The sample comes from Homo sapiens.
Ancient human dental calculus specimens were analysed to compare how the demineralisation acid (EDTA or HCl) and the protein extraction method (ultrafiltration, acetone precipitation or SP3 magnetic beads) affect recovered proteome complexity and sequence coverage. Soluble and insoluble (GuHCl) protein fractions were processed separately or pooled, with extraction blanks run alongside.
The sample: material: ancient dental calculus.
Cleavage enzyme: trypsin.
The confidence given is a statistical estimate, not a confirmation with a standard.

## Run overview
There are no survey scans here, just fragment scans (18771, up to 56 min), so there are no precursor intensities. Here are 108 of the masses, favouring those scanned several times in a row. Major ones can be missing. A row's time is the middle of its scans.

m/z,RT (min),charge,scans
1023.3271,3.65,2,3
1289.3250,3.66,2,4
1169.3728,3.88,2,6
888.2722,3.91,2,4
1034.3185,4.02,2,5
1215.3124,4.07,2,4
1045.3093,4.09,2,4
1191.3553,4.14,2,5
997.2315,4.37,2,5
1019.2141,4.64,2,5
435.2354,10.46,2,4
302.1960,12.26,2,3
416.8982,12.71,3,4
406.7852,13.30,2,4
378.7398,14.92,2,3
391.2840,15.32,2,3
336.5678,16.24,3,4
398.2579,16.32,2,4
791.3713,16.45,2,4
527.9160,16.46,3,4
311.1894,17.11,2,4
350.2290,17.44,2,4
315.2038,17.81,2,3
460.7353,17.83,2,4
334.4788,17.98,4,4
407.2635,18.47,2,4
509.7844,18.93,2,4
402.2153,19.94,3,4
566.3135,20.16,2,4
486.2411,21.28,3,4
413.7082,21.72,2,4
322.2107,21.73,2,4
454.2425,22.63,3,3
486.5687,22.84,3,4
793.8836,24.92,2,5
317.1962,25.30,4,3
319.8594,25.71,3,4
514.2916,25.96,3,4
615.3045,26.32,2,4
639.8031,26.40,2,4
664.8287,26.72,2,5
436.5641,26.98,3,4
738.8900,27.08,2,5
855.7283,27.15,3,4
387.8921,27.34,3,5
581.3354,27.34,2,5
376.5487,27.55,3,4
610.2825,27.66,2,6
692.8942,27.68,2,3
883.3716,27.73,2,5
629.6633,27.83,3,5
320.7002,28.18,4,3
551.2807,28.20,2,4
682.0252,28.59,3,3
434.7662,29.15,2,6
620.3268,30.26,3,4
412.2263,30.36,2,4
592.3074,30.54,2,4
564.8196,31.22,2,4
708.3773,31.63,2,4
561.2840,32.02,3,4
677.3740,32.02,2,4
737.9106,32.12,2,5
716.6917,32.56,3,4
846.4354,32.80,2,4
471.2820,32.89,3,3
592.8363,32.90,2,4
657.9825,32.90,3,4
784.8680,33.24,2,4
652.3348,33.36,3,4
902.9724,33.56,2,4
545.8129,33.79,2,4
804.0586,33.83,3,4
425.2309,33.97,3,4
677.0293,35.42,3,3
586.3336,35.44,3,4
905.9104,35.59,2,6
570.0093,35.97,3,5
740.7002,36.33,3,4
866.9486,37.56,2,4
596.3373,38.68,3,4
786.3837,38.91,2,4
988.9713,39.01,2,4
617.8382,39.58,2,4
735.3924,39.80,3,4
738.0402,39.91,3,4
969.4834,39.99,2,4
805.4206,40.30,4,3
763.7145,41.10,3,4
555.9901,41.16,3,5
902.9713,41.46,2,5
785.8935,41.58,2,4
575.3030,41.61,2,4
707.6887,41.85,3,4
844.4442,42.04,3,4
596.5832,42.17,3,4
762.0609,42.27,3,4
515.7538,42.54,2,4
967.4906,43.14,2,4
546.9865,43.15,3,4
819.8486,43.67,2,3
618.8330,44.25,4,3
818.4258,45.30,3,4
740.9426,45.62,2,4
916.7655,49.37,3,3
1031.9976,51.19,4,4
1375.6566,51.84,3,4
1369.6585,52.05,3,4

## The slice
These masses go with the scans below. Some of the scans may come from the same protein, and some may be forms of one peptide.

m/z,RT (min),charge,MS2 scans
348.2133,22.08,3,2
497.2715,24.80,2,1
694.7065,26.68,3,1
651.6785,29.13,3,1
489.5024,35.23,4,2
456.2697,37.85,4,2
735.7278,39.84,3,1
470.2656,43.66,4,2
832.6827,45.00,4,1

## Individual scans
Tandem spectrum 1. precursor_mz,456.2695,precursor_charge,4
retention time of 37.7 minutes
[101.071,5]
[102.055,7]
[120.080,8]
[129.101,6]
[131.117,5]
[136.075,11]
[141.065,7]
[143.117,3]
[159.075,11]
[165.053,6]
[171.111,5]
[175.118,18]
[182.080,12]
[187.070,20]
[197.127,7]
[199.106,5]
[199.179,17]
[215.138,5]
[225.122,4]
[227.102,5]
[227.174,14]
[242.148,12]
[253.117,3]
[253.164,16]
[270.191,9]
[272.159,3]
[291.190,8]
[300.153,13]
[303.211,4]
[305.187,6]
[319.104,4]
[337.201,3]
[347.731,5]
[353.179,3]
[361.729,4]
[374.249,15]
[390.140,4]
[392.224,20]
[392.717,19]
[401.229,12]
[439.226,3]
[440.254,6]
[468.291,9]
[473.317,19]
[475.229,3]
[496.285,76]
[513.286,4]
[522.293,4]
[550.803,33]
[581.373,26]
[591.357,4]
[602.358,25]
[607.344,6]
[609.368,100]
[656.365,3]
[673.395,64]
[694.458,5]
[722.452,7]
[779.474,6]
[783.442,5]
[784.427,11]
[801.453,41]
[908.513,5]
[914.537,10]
Leading candidate: VVGPKQIQVAEAQ[Deamidated]NVLK
Est. probability: 35%
Other candidates: another sequence or form (confidence 65%)
Source protein: Dynein axonemal heavy chain 14 (DNAH14, Q0VDD8), if the peptide is right
Peak assignments:
[101.071,5] = Imm-Q
[102.055,7] = Imm-E
[120.080,8] = ?
[129.101,6] = y1-H2O
[131.117,5] = ?
[136.075,11] = ?
[141.065,7] = ?
[143.117,3] = ?
[159.075,11] = ?
[165.053,6] = ?
[171.111,5] = ?
[175.118,18] = ?
[182.080,12] = ?
[187.070,20] = ?
[197.127,7] = ?
[199.106,5] = ?
[199.179,17] = ?
[215.138,5] = ?
[225.122,4] = ?
[227.102,5] = ?
[227.174,14] = ?
[242.148,12] = ?
[253.117,3] = ?
[253.164,16] = ?
[270.191,9] = ?
[272.159,3] = ?
[291.190,8] = ?
[300.153,13] = ?
[303.211,4] = ?
[305.187,6] = b6++
[319.104,4] = ?
[337.201,3] = y6++
[347.731,5] = ?
[353.179,3] = ?
[361.729,4] = b7++
[374.249,15] = ?
[390.140,4] = ?
[392.224,20] = ?
[392.717,19] = y7-H2O++
[401.229,12] = ?
[439.226,3] = ?
[440.254,6] = ?
[468.291,9] = ?
[473.317,19] = y4
[475.229,3] = ?
[496.285,76] = ?
[513.286,4] = ?
[522.293,4] = ?
[550.803,33] = y10++
[581.373,26] = ?
[591.357,4] = b6-H2O
[602.358,25] = y5
[607.344,6] = y11++
[609.368,100] = b6
[656.365,3] = y6-NH3
[673.395,64] = y6
[694.458,5] = ?
[722.452,7] = b7
[779.474,6] = ?
[783.442,5] = ?
[784.427,11] = y7-H2O
[801.453,41] = ?
[908.513,5] = ?
[914.537,10] = ?

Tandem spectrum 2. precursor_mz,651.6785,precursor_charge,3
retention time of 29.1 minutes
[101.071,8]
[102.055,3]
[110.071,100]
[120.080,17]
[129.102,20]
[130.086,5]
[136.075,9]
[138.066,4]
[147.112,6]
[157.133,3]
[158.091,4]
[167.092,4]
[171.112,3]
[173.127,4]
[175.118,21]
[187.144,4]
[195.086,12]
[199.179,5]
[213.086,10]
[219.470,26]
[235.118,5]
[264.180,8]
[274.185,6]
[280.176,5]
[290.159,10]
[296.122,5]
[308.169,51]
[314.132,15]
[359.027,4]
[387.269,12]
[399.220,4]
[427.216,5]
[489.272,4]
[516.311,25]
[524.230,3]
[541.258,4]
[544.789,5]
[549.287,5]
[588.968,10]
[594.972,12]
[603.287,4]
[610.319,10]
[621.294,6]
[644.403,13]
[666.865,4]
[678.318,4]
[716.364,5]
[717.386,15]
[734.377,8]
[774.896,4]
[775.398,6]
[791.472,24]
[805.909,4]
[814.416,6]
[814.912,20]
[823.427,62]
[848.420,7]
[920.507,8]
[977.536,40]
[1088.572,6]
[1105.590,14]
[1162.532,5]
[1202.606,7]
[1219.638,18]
Leading candidate: LGHPDTLNQGEFKELVR
Est. probability: 99%
Other candidates: none found
Source protein: Protein S100-A9 (S100A9, P06702)
Peak assignments:
[101.071,8] = Imm-Q
[102.055,3] = Imm-E
[110.071,100] = Imm-H
[120.080,17] = Imm-F
[129.102,20] = ?
[130.086,5] = ?
[136.075,9] = ?
[138.066,4] = ?
[147.112,6] = ?
[157.133,3] = ?
[158.091,4] = y1-NH3
[167.092,4] = internal-GH-CO
[171.112,3] = b2
[173.127,4] = ?
[175.118,21] = y1
[187.144,4] = ?
[195.086,12] = internal-GH
[199.179,5] = ?
[213.086,10] = internal-PD
[219.470,26] = ?
[235.118,5] = internal-HP
[264.180,8] = ?
[274.185,6] = y2
[280.176,5] = a3
[290.159,10] = b3-H2O
[296.122,5] = internal-PDT-H2O
[308.169,51] = b3
[314.132,15] = internal-PDT
[359.027,4] = ?
[387.269,12] = y3
[399.220,4] = ?
[427.216,5] = internal-PDTL
[489.272,4] = y8++
[516.311,25] = y4
[524.230,3] = ?
[541.258,4] = internal-PDTLN
[544.789,5] = y9-NH3++
[549.287,5] = y14+++
[588.968,10] = ?
[594.972,12] = y15+++
[603.287,4] = b6-H2O
[610.319,10] = y10++
[621.294,6] = b6
[644.403,13] = y5
[666.865,4] = y11++
[678.318,4] = ?
[716.364,5] = b7-H2O
[717.386,15] = y12++
[734.377,8] = b7
[774.896,4] = y13++
[775.398,6] = y13++ iso1
[791.472,24] = y6
[805.909,4] = ?
[814.416,6] = y14-H2O++
[814.912,20] = y14-NH3++
[823.427,62] = y14++
[848.420,7] = b8
[920.507,8] = y7
[977.536,40] = y8
[1088.572,6] = y9-NH3
[1105.590,14] = y9
[1162.532,5] = b11
[1202.606,7] = y10-NH3
[1219.638,18] = y10

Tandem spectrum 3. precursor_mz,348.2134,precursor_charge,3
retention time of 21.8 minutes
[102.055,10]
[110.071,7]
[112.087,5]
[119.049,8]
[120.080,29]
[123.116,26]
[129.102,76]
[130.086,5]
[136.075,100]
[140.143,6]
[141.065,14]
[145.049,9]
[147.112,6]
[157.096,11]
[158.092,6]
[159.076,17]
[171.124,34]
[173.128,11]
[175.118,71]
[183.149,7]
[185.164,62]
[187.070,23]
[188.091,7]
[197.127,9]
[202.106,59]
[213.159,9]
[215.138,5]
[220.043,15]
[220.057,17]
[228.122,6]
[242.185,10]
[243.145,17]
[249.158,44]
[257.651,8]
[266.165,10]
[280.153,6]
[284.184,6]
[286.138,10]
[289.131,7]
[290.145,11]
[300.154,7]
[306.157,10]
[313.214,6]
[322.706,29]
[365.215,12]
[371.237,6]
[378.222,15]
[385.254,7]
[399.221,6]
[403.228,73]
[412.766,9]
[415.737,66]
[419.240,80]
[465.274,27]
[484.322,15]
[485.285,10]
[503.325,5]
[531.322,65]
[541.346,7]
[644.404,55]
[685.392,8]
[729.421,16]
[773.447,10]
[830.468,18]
Leading candidate: LVGELKLDR
Est. probability: 99%
Other candidates: none found
Source protein: Bactericidal permeability-increasing protein (BPI, P17213)
Peak assignments:
[102.055,10] = Imm-E
[110.071,7] = ?
[112.087,5] = Imm-R-NH3
[119.049,8] = ?
[120.080,29] = ?
[123.116,26] = ?
[129.102,76] = internal-VG-CO
[130.086,5] = ?
[136.075,100] = ?
[140.143,6] = ?
[141.065,14] = ?
[145.049,9] = ?
[147.112,6] = ?
[157.096,11] = internal-VG
[158.092,6] = y1-NH3
[159.076,17] = internal-GE-CO
[171.124,34] = ?
[173.128,11] = ?
[175.118,71] = y1
[183.149,7] = ?
[185.164,62] = a2
[187.070,23] = internal-GE
[188.091,7] = ?
[197.127,9] = ?
[202.106,59] = ?
[213.159,9] = b2
[215.138,5] = ?
[220.043,15] = ?
[220.057,17] = ?
[228.122,6] = ?
[242.185,10] = a3
[243.145,17] = ?
[249.158,44] = ?
[257.651,8] = y4-NH3++
[266.165,10] = y4++
[280.153,6] = ?
[284.184,6] = ?
[286.138,10] = internal-VGE
[289.131,7] = ?
[290.145,11] = y2
[300.154,7] = internal-GEL
[306.157,10] = ?
[313.214,6] = ?
[322.706,29] = y5++
[365.215,12] = ?
[371.237,6] = ?
[378.222,15] = y6-H2O++
[385.254,7] = ?
[399.221,6] = b4
[403.228,73] = y3
[412.766,9] = ?
[415.737,66] = y7++
[419.240,80] = ?
[465.274,27] = y8++
[484.322,15] = ?
[485.285,10] = ?
[503.325,5] = ?
[531.322,65] = y4
[541.346,7] = ?
[644.404,55] = y5
[685.392,8] = ?
[729.421,16] = ?
[773.447,10] = y6
[830.468,18] = y7

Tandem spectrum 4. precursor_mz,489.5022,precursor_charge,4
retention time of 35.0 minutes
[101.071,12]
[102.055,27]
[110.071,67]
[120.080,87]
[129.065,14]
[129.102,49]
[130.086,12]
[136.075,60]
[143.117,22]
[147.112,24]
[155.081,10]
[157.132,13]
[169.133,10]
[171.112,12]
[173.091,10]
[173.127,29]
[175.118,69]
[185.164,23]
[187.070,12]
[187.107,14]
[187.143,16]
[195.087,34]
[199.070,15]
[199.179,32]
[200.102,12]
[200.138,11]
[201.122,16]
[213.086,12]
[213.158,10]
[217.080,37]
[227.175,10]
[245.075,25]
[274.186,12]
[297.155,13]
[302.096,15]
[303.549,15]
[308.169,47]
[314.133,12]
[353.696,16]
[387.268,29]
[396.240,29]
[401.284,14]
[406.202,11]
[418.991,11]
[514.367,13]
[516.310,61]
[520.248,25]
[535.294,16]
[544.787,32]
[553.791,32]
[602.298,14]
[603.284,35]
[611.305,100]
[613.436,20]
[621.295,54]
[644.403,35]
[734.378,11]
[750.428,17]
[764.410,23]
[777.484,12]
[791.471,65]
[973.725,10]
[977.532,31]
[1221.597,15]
Relative to scan 2, the neutral mass is about 1.97 Da heavier. The peaks in common include scan 2's b7, y1, y2, y3, y4, y5, y6 and y8. Moved by the same mass, divided by the ion's charge: scan 2's y10 to 1221.597, y10++ to 611.305.
Leading candidate: LGHPDTLN[Deamidated]Q[Deamidated]GEFKELVR
Est. probability: 99%
Other candidates: none found
Source protein: Protein S100-A9 (S100A9, P06702)
Peak assignments:
[101.071,12] = ?
[102.055,27] = Imm-E
[110.071,67] = Imm-H
[120.080,87] = Imm-F
[129.065,14] = ?
[129.102,49] = ?
[130.086,12] = ?
[136.075,60] = ?
[143.117,22] = a2
[147.112,24] = ?
[155.081,10] = ?
[157.132,13] = ?
[169.133,10] = ?
[171.112,12] = b2
[173.091,10] = ?
[173.127,29] = ?
[175.118,69] = y1
[185.164,23] = internal-LV-CO
[187.070,12] = internal-Q[Deamidated]G
[187.107,14] = ?
[187.143,16] = ?
[195.087,34] = internal-GH
[199.070,15] = internal-DT-H2O
[199.179,32] = ?
[200.102,12] = ?
[200.138,11] = ?
[201.122,16] = ?
[213.086,12] = internal-PD
[213.158,10] = internal-LV
[217.080,37] = internal-DT
[227.175,10] = ?
[245.075,25] = internal-N[Deamidated]Q[Deamidated]
[274.186,12] = y2
[297.155,13] = ?
[302.096,15] = internal-N[Deamidated]Q[Deamidated]G
[303.549,15] = ?
[308.169,47] = b3
[314.133,12] = internal-PDT
[353.696,16] = ?
[387.268,29] = y3
[396.240,29] = y6++
[401.284,14] = ?
[406.202,11] = ?
[418.991,11] = ?
[514.367,13] = ?
[516.310,61] = y4
[520.248,25] = b5
[535.294,16] = ?
[544.787,32] = y9-H2O++
[553.791,32] = y9++
[602.298,14] = y10-H2O++
[603.284,35] = b6-H2O
[611.305,100] = y10++
[613.436,20] = ?
[621.295,54] = b6
[644.403,35] = y5
[734.378,11] = b7
[750.428,17] = ?
[764.410,23] = ?
[777.484,12] = ?
[791.471,65] = y6
[973.725,10] = ?
[977.532,31] = y8
[1221.597,15] = y10

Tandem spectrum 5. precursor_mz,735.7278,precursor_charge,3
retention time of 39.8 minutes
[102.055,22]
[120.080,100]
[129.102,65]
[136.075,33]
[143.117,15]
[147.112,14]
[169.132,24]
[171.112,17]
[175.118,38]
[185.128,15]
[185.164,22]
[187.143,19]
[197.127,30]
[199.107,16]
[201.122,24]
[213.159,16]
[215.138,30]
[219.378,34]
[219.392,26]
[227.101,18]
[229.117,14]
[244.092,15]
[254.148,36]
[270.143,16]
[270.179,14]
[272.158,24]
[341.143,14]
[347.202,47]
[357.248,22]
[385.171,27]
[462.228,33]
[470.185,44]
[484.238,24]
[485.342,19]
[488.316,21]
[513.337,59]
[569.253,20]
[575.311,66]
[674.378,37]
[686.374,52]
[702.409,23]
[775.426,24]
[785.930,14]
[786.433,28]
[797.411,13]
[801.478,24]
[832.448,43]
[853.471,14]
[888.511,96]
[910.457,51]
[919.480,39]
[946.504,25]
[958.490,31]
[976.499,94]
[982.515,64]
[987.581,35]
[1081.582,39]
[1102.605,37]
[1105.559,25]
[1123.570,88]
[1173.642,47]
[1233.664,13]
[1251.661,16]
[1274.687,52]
Leading candidate: ALSYLYEKLYQKQIDSNK as its M+1 isotope
Est. probability: 70%
Other candidates: another sequence or form (confidence 30%)
Source protein: Kynurenine--oxoglutarate transaminase 3 (KYAT3, Q6YP21), if the peptide is right
Peak assignments:
[102.055,22] = Imm-E
[120.080,100] = ?
[129.102,65] = y1-H2O
[136.075,33] = Imm-Y
[143.117,15] = ?
[147.112,14] = y1
[169.132,24] = ?
[171.112,17] = ?
[175.118,38] = ?
[185.128,15] = b2
[185.164,22] = ?
[187.143,19] = ?
[197.127,30] = ?
[199.107,16] = ?
[201.122,24] = ?
[213.159,16] = ?
[215.138,30] = ?
[219.378,34] = ?
[219.392,26] = ?
[227.101,18] = ?
[229.117,14] = ?
[244.092,15] = ?
[254.148,36] = b3-H2O
[270.143,16] = ?
[270.179,14] = ?
[272.158,24] = b3
[341.143,14] = ?
[347.202,47] = ?
[357.248,22] = ?
[385.171,27] = ?
[462.228,33] = ?
[470.185,44] = ?
[484.238,24] = ?
[485.342,19] = ?
[488.316,21] = ?
[513.337,59] = ?
[569.253,20] = ?
[575.311,66] = ?
[674.378,37] = ?
[686.374,52] = ?
[702.409,23] = ?
[775.426,24] = ?
[785.930,14] = ?
[786.433,28] = ?
[797.411,13] = ?
[801.478,24] = ?
[832.448,43] = y7
[853.471,14] = ?
[888.511,96] = ?
[910.457,51] = ?
[919.480,39] = ?
[946.504,25] = ?
[958.490,31] = y15-NH3++
[976.499,94] = ?
[982.515,64] = ?
[987.581,35] = ?
[1081.582,39] = b9
[1102.605,37] = ?
[1105.559,25] = y9-H2O
[1123.570,88] = y9
[1173.642,47] = ?
[1233.664,13] = ?
[1251.661,16] = ?
[1274.687,52] = ?

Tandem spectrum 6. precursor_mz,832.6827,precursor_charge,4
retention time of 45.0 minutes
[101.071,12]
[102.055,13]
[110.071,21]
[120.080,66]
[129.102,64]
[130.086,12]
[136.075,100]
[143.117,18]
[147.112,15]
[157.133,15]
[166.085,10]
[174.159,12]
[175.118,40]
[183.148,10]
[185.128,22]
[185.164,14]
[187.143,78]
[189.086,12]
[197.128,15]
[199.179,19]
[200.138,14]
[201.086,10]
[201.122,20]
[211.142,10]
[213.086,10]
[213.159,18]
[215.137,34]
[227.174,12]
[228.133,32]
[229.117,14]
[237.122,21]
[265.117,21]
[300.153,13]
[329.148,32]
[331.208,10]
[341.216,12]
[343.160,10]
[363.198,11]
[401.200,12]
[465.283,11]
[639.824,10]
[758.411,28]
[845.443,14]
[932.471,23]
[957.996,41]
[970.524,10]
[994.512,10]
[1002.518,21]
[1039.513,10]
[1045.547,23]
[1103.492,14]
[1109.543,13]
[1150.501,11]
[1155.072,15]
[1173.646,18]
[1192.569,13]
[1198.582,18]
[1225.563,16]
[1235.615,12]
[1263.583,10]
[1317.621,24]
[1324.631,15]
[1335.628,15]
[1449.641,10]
Leading candidate: IITHPNFNGN[Deamidated]TLDNDIM[Oxidation]LIKLSSPATLNSR as its M+1 isotope
Est. probability: 75%
Other candidates: IITHPN[Deamidated]FNGNTLDNDIM[Oxidation]LIKLSSPATLNSR as its M+1 isotope (confidence 10%)
Source protein: Trypsin (P00761, Sus scrofa), a common contaminant
Peak assignments for the leading candidate:
[101.071,12] = ?
[102.055,13] = ?
[110.071,21] = Imm-H
[120.080,66] = Imm-F
[129.102,64] = ?
[130.086,12] = ?
[136.075,100] = ?
[143.117,18] = ?
[147.112,15] = ?
[157.133,15] = ?
[166.085,10] = ?
[174.159,12] = ?
[175.118,40] = y1
[183.148,10] = ?
[185.128,22] = ?
[185.164,14] = ?
[187.143,78] = ?
[189.086,12] = ?
[197.128,15] = ?
[199.179,19] = a2
[200.138,14] = ?
[201.086,10] = ?
[201.122,20] = ?
[211.142,10] = ?
[213.086,10] = ?
[213.159,18] = ?
[215.137,34] = ?
[227.174,12] = b2
[228.133,32] = ?
[229.117,14] = ?
[237.122,21] = ?
[265.117,21] = ?
[300.153,13] = ?
[329.148,32] = ?
[331.208,10] = ?
[341.216,12] = ?
[343.160,10] = internal-LDN
[363.198,11] = ?
[401.200,12] = ?
[465.283,11] = b4
[639.824,10] = ?
[758.411,28] = y7
[845.443,14] = y8
[932.471,23] = y9
[957.996,41] = ?
[970.524,10] = y18-CH4SO++
[994.512,10] = b9
[1002.518,21] = y18++
[1039.513,10] = ?
[1045.547,23] = y10
[1103.492,14] = ?
[1109.543,13] = b10
[1150.501,11] = ?
[1155.072,15] = ?
[1173.646,18] = y11
[1192.569,13] = b11-H2O
[1198.582,18] = ?
[1225.563,16] = ?
[1235.615,12] = ?
[1263.583,10] = ?
[1317.621,24] = ?
[1324.631,15] = ?
[1335.628,15] = ?
[1449.641,10] = ?

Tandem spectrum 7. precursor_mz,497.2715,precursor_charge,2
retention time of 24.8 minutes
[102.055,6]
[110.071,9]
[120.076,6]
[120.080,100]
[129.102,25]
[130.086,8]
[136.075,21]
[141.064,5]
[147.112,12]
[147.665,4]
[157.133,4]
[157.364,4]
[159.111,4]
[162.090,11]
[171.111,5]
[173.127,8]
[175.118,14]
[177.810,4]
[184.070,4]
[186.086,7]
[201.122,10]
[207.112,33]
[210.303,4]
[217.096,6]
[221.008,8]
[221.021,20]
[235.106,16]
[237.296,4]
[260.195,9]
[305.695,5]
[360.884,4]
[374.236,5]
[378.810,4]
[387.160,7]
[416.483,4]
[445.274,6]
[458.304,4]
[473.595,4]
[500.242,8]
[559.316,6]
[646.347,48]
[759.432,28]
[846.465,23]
Leading candidate: FSISNANIK
Est. probability: 99%
Other candidates: none found
Source protein: Bactericidal permeability-increasing protein (BPI, P17213)
Peak assignments:
[102.055,6] = ?
[110.071,9] = ?
[120.076,6] = ?
[120.080,100] = Imm-F
[129.102,25] = y1-H2O
[130.086,8] = y1-NH3
[136.075,21] = ?
[141.064,5] = ?
[147.112,12] = y1
[147.665,4] = ?
[157.133,4] = ?
[157.364,4] = ?
[159.111,4] = ?
[162.090,11] = ?
[171.111,5] = ?
[173.127,8] = internal-SI-CO
[175.118,14] = ?
[177.810,4] = ?
[184.070,4] = ?
[186.086,7] = internal-NA
[201.122,10] = internal-SI
[207.112,33] = a2
[210.303,4] = ?
[217.096,6] = b2-H2O
[221.008,8] = ?
[221.021,20] = ?
[235.106,16] = b2
[237.296,4] = ?
[260.195,9] = y2
[305.695,5] = ?
[360.884,4] = ?
[374.236,5] = y3
[378.810,4] = ?
[387.160,7] = internal-SNAN
[416.483,4] = ?
[445.274,6] = y4
[458.304,4] = ?
[473.595,4] = ?
[500.242,8] = ?
[559.316,6] = y5
[646.347,48] = y6
[759.432,28] = y7
[846.465,23] = y8

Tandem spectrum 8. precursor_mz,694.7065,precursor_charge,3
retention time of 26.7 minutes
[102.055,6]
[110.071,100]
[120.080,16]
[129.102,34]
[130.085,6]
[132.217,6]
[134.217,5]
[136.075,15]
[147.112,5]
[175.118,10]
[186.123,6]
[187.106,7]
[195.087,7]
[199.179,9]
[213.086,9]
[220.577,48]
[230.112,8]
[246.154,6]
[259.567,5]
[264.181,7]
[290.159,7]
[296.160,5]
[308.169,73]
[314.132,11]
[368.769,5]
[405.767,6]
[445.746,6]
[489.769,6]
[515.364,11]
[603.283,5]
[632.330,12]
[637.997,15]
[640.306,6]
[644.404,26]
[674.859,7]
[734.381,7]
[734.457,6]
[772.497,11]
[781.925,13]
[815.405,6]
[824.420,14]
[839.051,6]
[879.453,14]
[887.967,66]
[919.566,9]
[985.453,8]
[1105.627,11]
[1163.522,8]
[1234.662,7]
Compared with scan 4, the neutral mass is about 127.12 Da heavier. Shared peaks include scan 4's b3 and b7. Shifted by that mass, divided by the ion's charge: that scan's y10++ to 674.859 (y11++ here).
Leading candidate: LGHPDTLNQ[Deamidated]GEFKELVRK
Est. probability: 85%
Other candidates: LGHPDTLN[Deamidated]QGEFKELVRK (confidence 15%)
Too few site-determining ions to place the modification firmly.
Source protein: Protein S100-A9 (S100A9, P06702)
Peak assignments for the leading candidate:
[102.055,6] = Imm-E
[110.071,100] = Imm-H
[120.080,16] = Imm-F
[129.102,34] = y1-H2O
[130.085,6] = y1-NH3
[132.217,6] = ?
[134.217,5] = ?
[136.075,15] = ?
[147.112,5] = y1
[175.118,10] = ?
[186.123,6] = ?
[187.106,7] = ?
[195.087,7] = internal-GH
[199.179,9] = ?
[213.086,9] = internal-PD
[220.577,48] = ?
[230.112,8] = ?
[246.154,6] = ?
[259.567,5] = ?
[264.181,7] = ?
[290.159,7] = b3-H2O
[296.160,5] = ?
[308.169,73] = b3
[314.132,11] = internal-PDT
[368.769,5] = ?
[405.767,6] = ?
[445.746,6] = ?
[489.769,6] = ?
[515.364,11] = y4
[603.283,5] = b6-H2O
[632.330,12] = ?
[637.997,15] = y16+++
[640.306,6] = ?
[644.404,26] = y5
[674.859,7] = y11++
[734.381,7] = b7
[734.457,6] = ?
[772.497,11] = y6
[781.925,13] = y13++
[815.405,6] = ?
[824.420,14] = ?
[839.051,6] = ?
[879.453,14] = y15-NH3++
[887.967,66] = y15++
[919.566,9] = y7
[985.453,8] = ?
[1105.627,11] = y9
[1163.522,8] = b11
[1234.662,7] = y10

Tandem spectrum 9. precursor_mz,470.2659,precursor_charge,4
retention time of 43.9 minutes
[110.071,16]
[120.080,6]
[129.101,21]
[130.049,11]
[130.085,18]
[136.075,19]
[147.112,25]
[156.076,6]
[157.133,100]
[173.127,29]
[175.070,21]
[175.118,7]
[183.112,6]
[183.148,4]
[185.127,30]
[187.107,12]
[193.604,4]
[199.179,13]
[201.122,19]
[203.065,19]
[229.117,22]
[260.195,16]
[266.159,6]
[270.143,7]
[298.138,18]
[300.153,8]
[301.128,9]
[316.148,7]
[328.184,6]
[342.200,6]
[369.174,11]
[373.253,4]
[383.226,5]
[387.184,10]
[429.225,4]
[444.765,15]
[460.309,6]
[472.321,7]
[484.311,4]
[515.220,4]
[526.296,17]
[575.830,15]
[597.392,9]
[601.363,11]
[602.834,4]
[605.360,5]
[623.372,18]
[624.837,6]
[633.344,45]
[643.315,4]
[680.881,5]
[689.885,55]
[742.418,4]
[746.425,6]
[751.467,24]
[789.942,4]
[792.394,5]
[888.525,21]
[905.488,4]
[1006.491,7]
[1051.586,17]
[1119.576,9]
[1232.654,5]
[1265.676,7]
Leading candidate: ALN[Deamidated]SIIDVYHKYSLIK
Est. probability: 98%
Other candidates: none found
Source protein: Protein S100-A8 (S100A8, P05109)
Peak assignments:
[110.071,16] = Imm-H
[120.080,6] = ?
[129.101,21] = y1-H2O
[130.049,11] = ?
[130.085,18] = y1-NH3
[136.075,19] = Imm-Y
[147.112,25] = y1
[156.076,6] = ?
[157.133,100] = a2
[173.127,29] = internal-SI-CO
[175.070,21] = internal-N[Deamidated]S-CO
[175.118,7] = ?
[183.112,6] = internal-SI-H2O
[183.148,4] = ?
[185.127,30] = b2
[187.107,12] = ?
[193.604,4] = ?
[199.179,13] = ?
[201.122,19] = internal-SI
[203.065,19] = internal-N[Deamidated]S
[229.117,22] = internal-LN[Deamidated]
[260.195,16] = y2
[266.159,6] = internal-HK
[270.143,7] = ?
[298.138,18] = internal-LN[Deamidated]S-H2O
[300.153,8] = b3
[301.128,9] = internal-YH
[316.148,7] = internal-LN[Deamidated]S
[328.184,6] = internal-IDV
[342.200,6] = internal-IID
[369.174,11] = b4-H2O
[373.253,4] = ?
[383.226,5] = ?
[387.184,10] = b4
[429.225,4] = ?
[444.765,15] = y7++
[460.309,6] = y4
[472.321,7] = ?
[484.311,4] = ?
[515.220,4] = internal-DVYH
[526.296,17] = y8++
[575.830,15] = y9++
[597.392,9] = ?
[601.363,11] = ?
[602.834,4] = ?
[605.360,5] = y5-H2O
[623.372,18] = y5
[624.837,6] = y10-NH3++
[633.344,45] = y10++
[643.315,4] = ?
[680.881,5] = y11-H2O++
[689.885,55] = y11++
[742.418,4] = ?
[746.425,6] = y12++
[751.467,24] = y6
[789.942,4] = y13++
[792.394,5] = ?
[888.525,21] = y7
[905.488,4] = ?
[1006.491,7] = ?
[1051.586,17] = y8
[1119.576,9] = ?
[1232.654,5] = ?
[1265.676,7] = y10

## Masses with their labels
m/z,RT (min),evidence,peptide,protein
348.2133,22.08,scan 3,LVGELKLDR,BPI
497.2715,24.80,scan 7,FSISNANIK,BPI
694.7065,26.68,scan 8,LGHPDTLNQ[Deamidated]GEFKELVRK (site uncertain),S100A9
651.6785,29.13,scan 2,LGHPDTLNQGEFKELVR,S100A9
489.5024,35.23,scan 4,LGHPDTLN[Deamidated]Q[Deamidated]GEFKELVR,S100A9
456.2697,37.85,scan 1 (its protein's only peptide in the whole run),VVGPKQIQVAEAQ[Deamidated]NVLK (only a guess),"DNAH14, if the peptide is right (rests on one peptide)"
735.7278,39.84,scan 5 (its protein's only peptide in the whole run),ALSYLYEKLYQKQIDSNK as its M+1 isotope (uncertain),"KYAT3, if the peptide is right (rests on one peptide)"
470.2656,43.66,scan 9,ALN[Deamidated]SIIDVYHKYSLIK,S100A8
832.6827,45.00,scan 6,IITHPNFNGN[Deamidated]TLDNDIM[Oxidation]LIKLSSPATLNSR as its M+1 isotope (uncertain),"Trypsin (P00761) of Sus scrofa, a contaminant"

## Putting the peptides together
- Scans 2, 4 and 8: 2 peptides of Protein S100-A9 (S100A9, P06702). These scans cover residues 26-43 of its 114 residues.
- Scans 3 and 7: 2 peptides of Bactericidal permeability-increasing protein (BPI, P17213). These scans cover residues 109-117 and 406-414 of its 487 residues.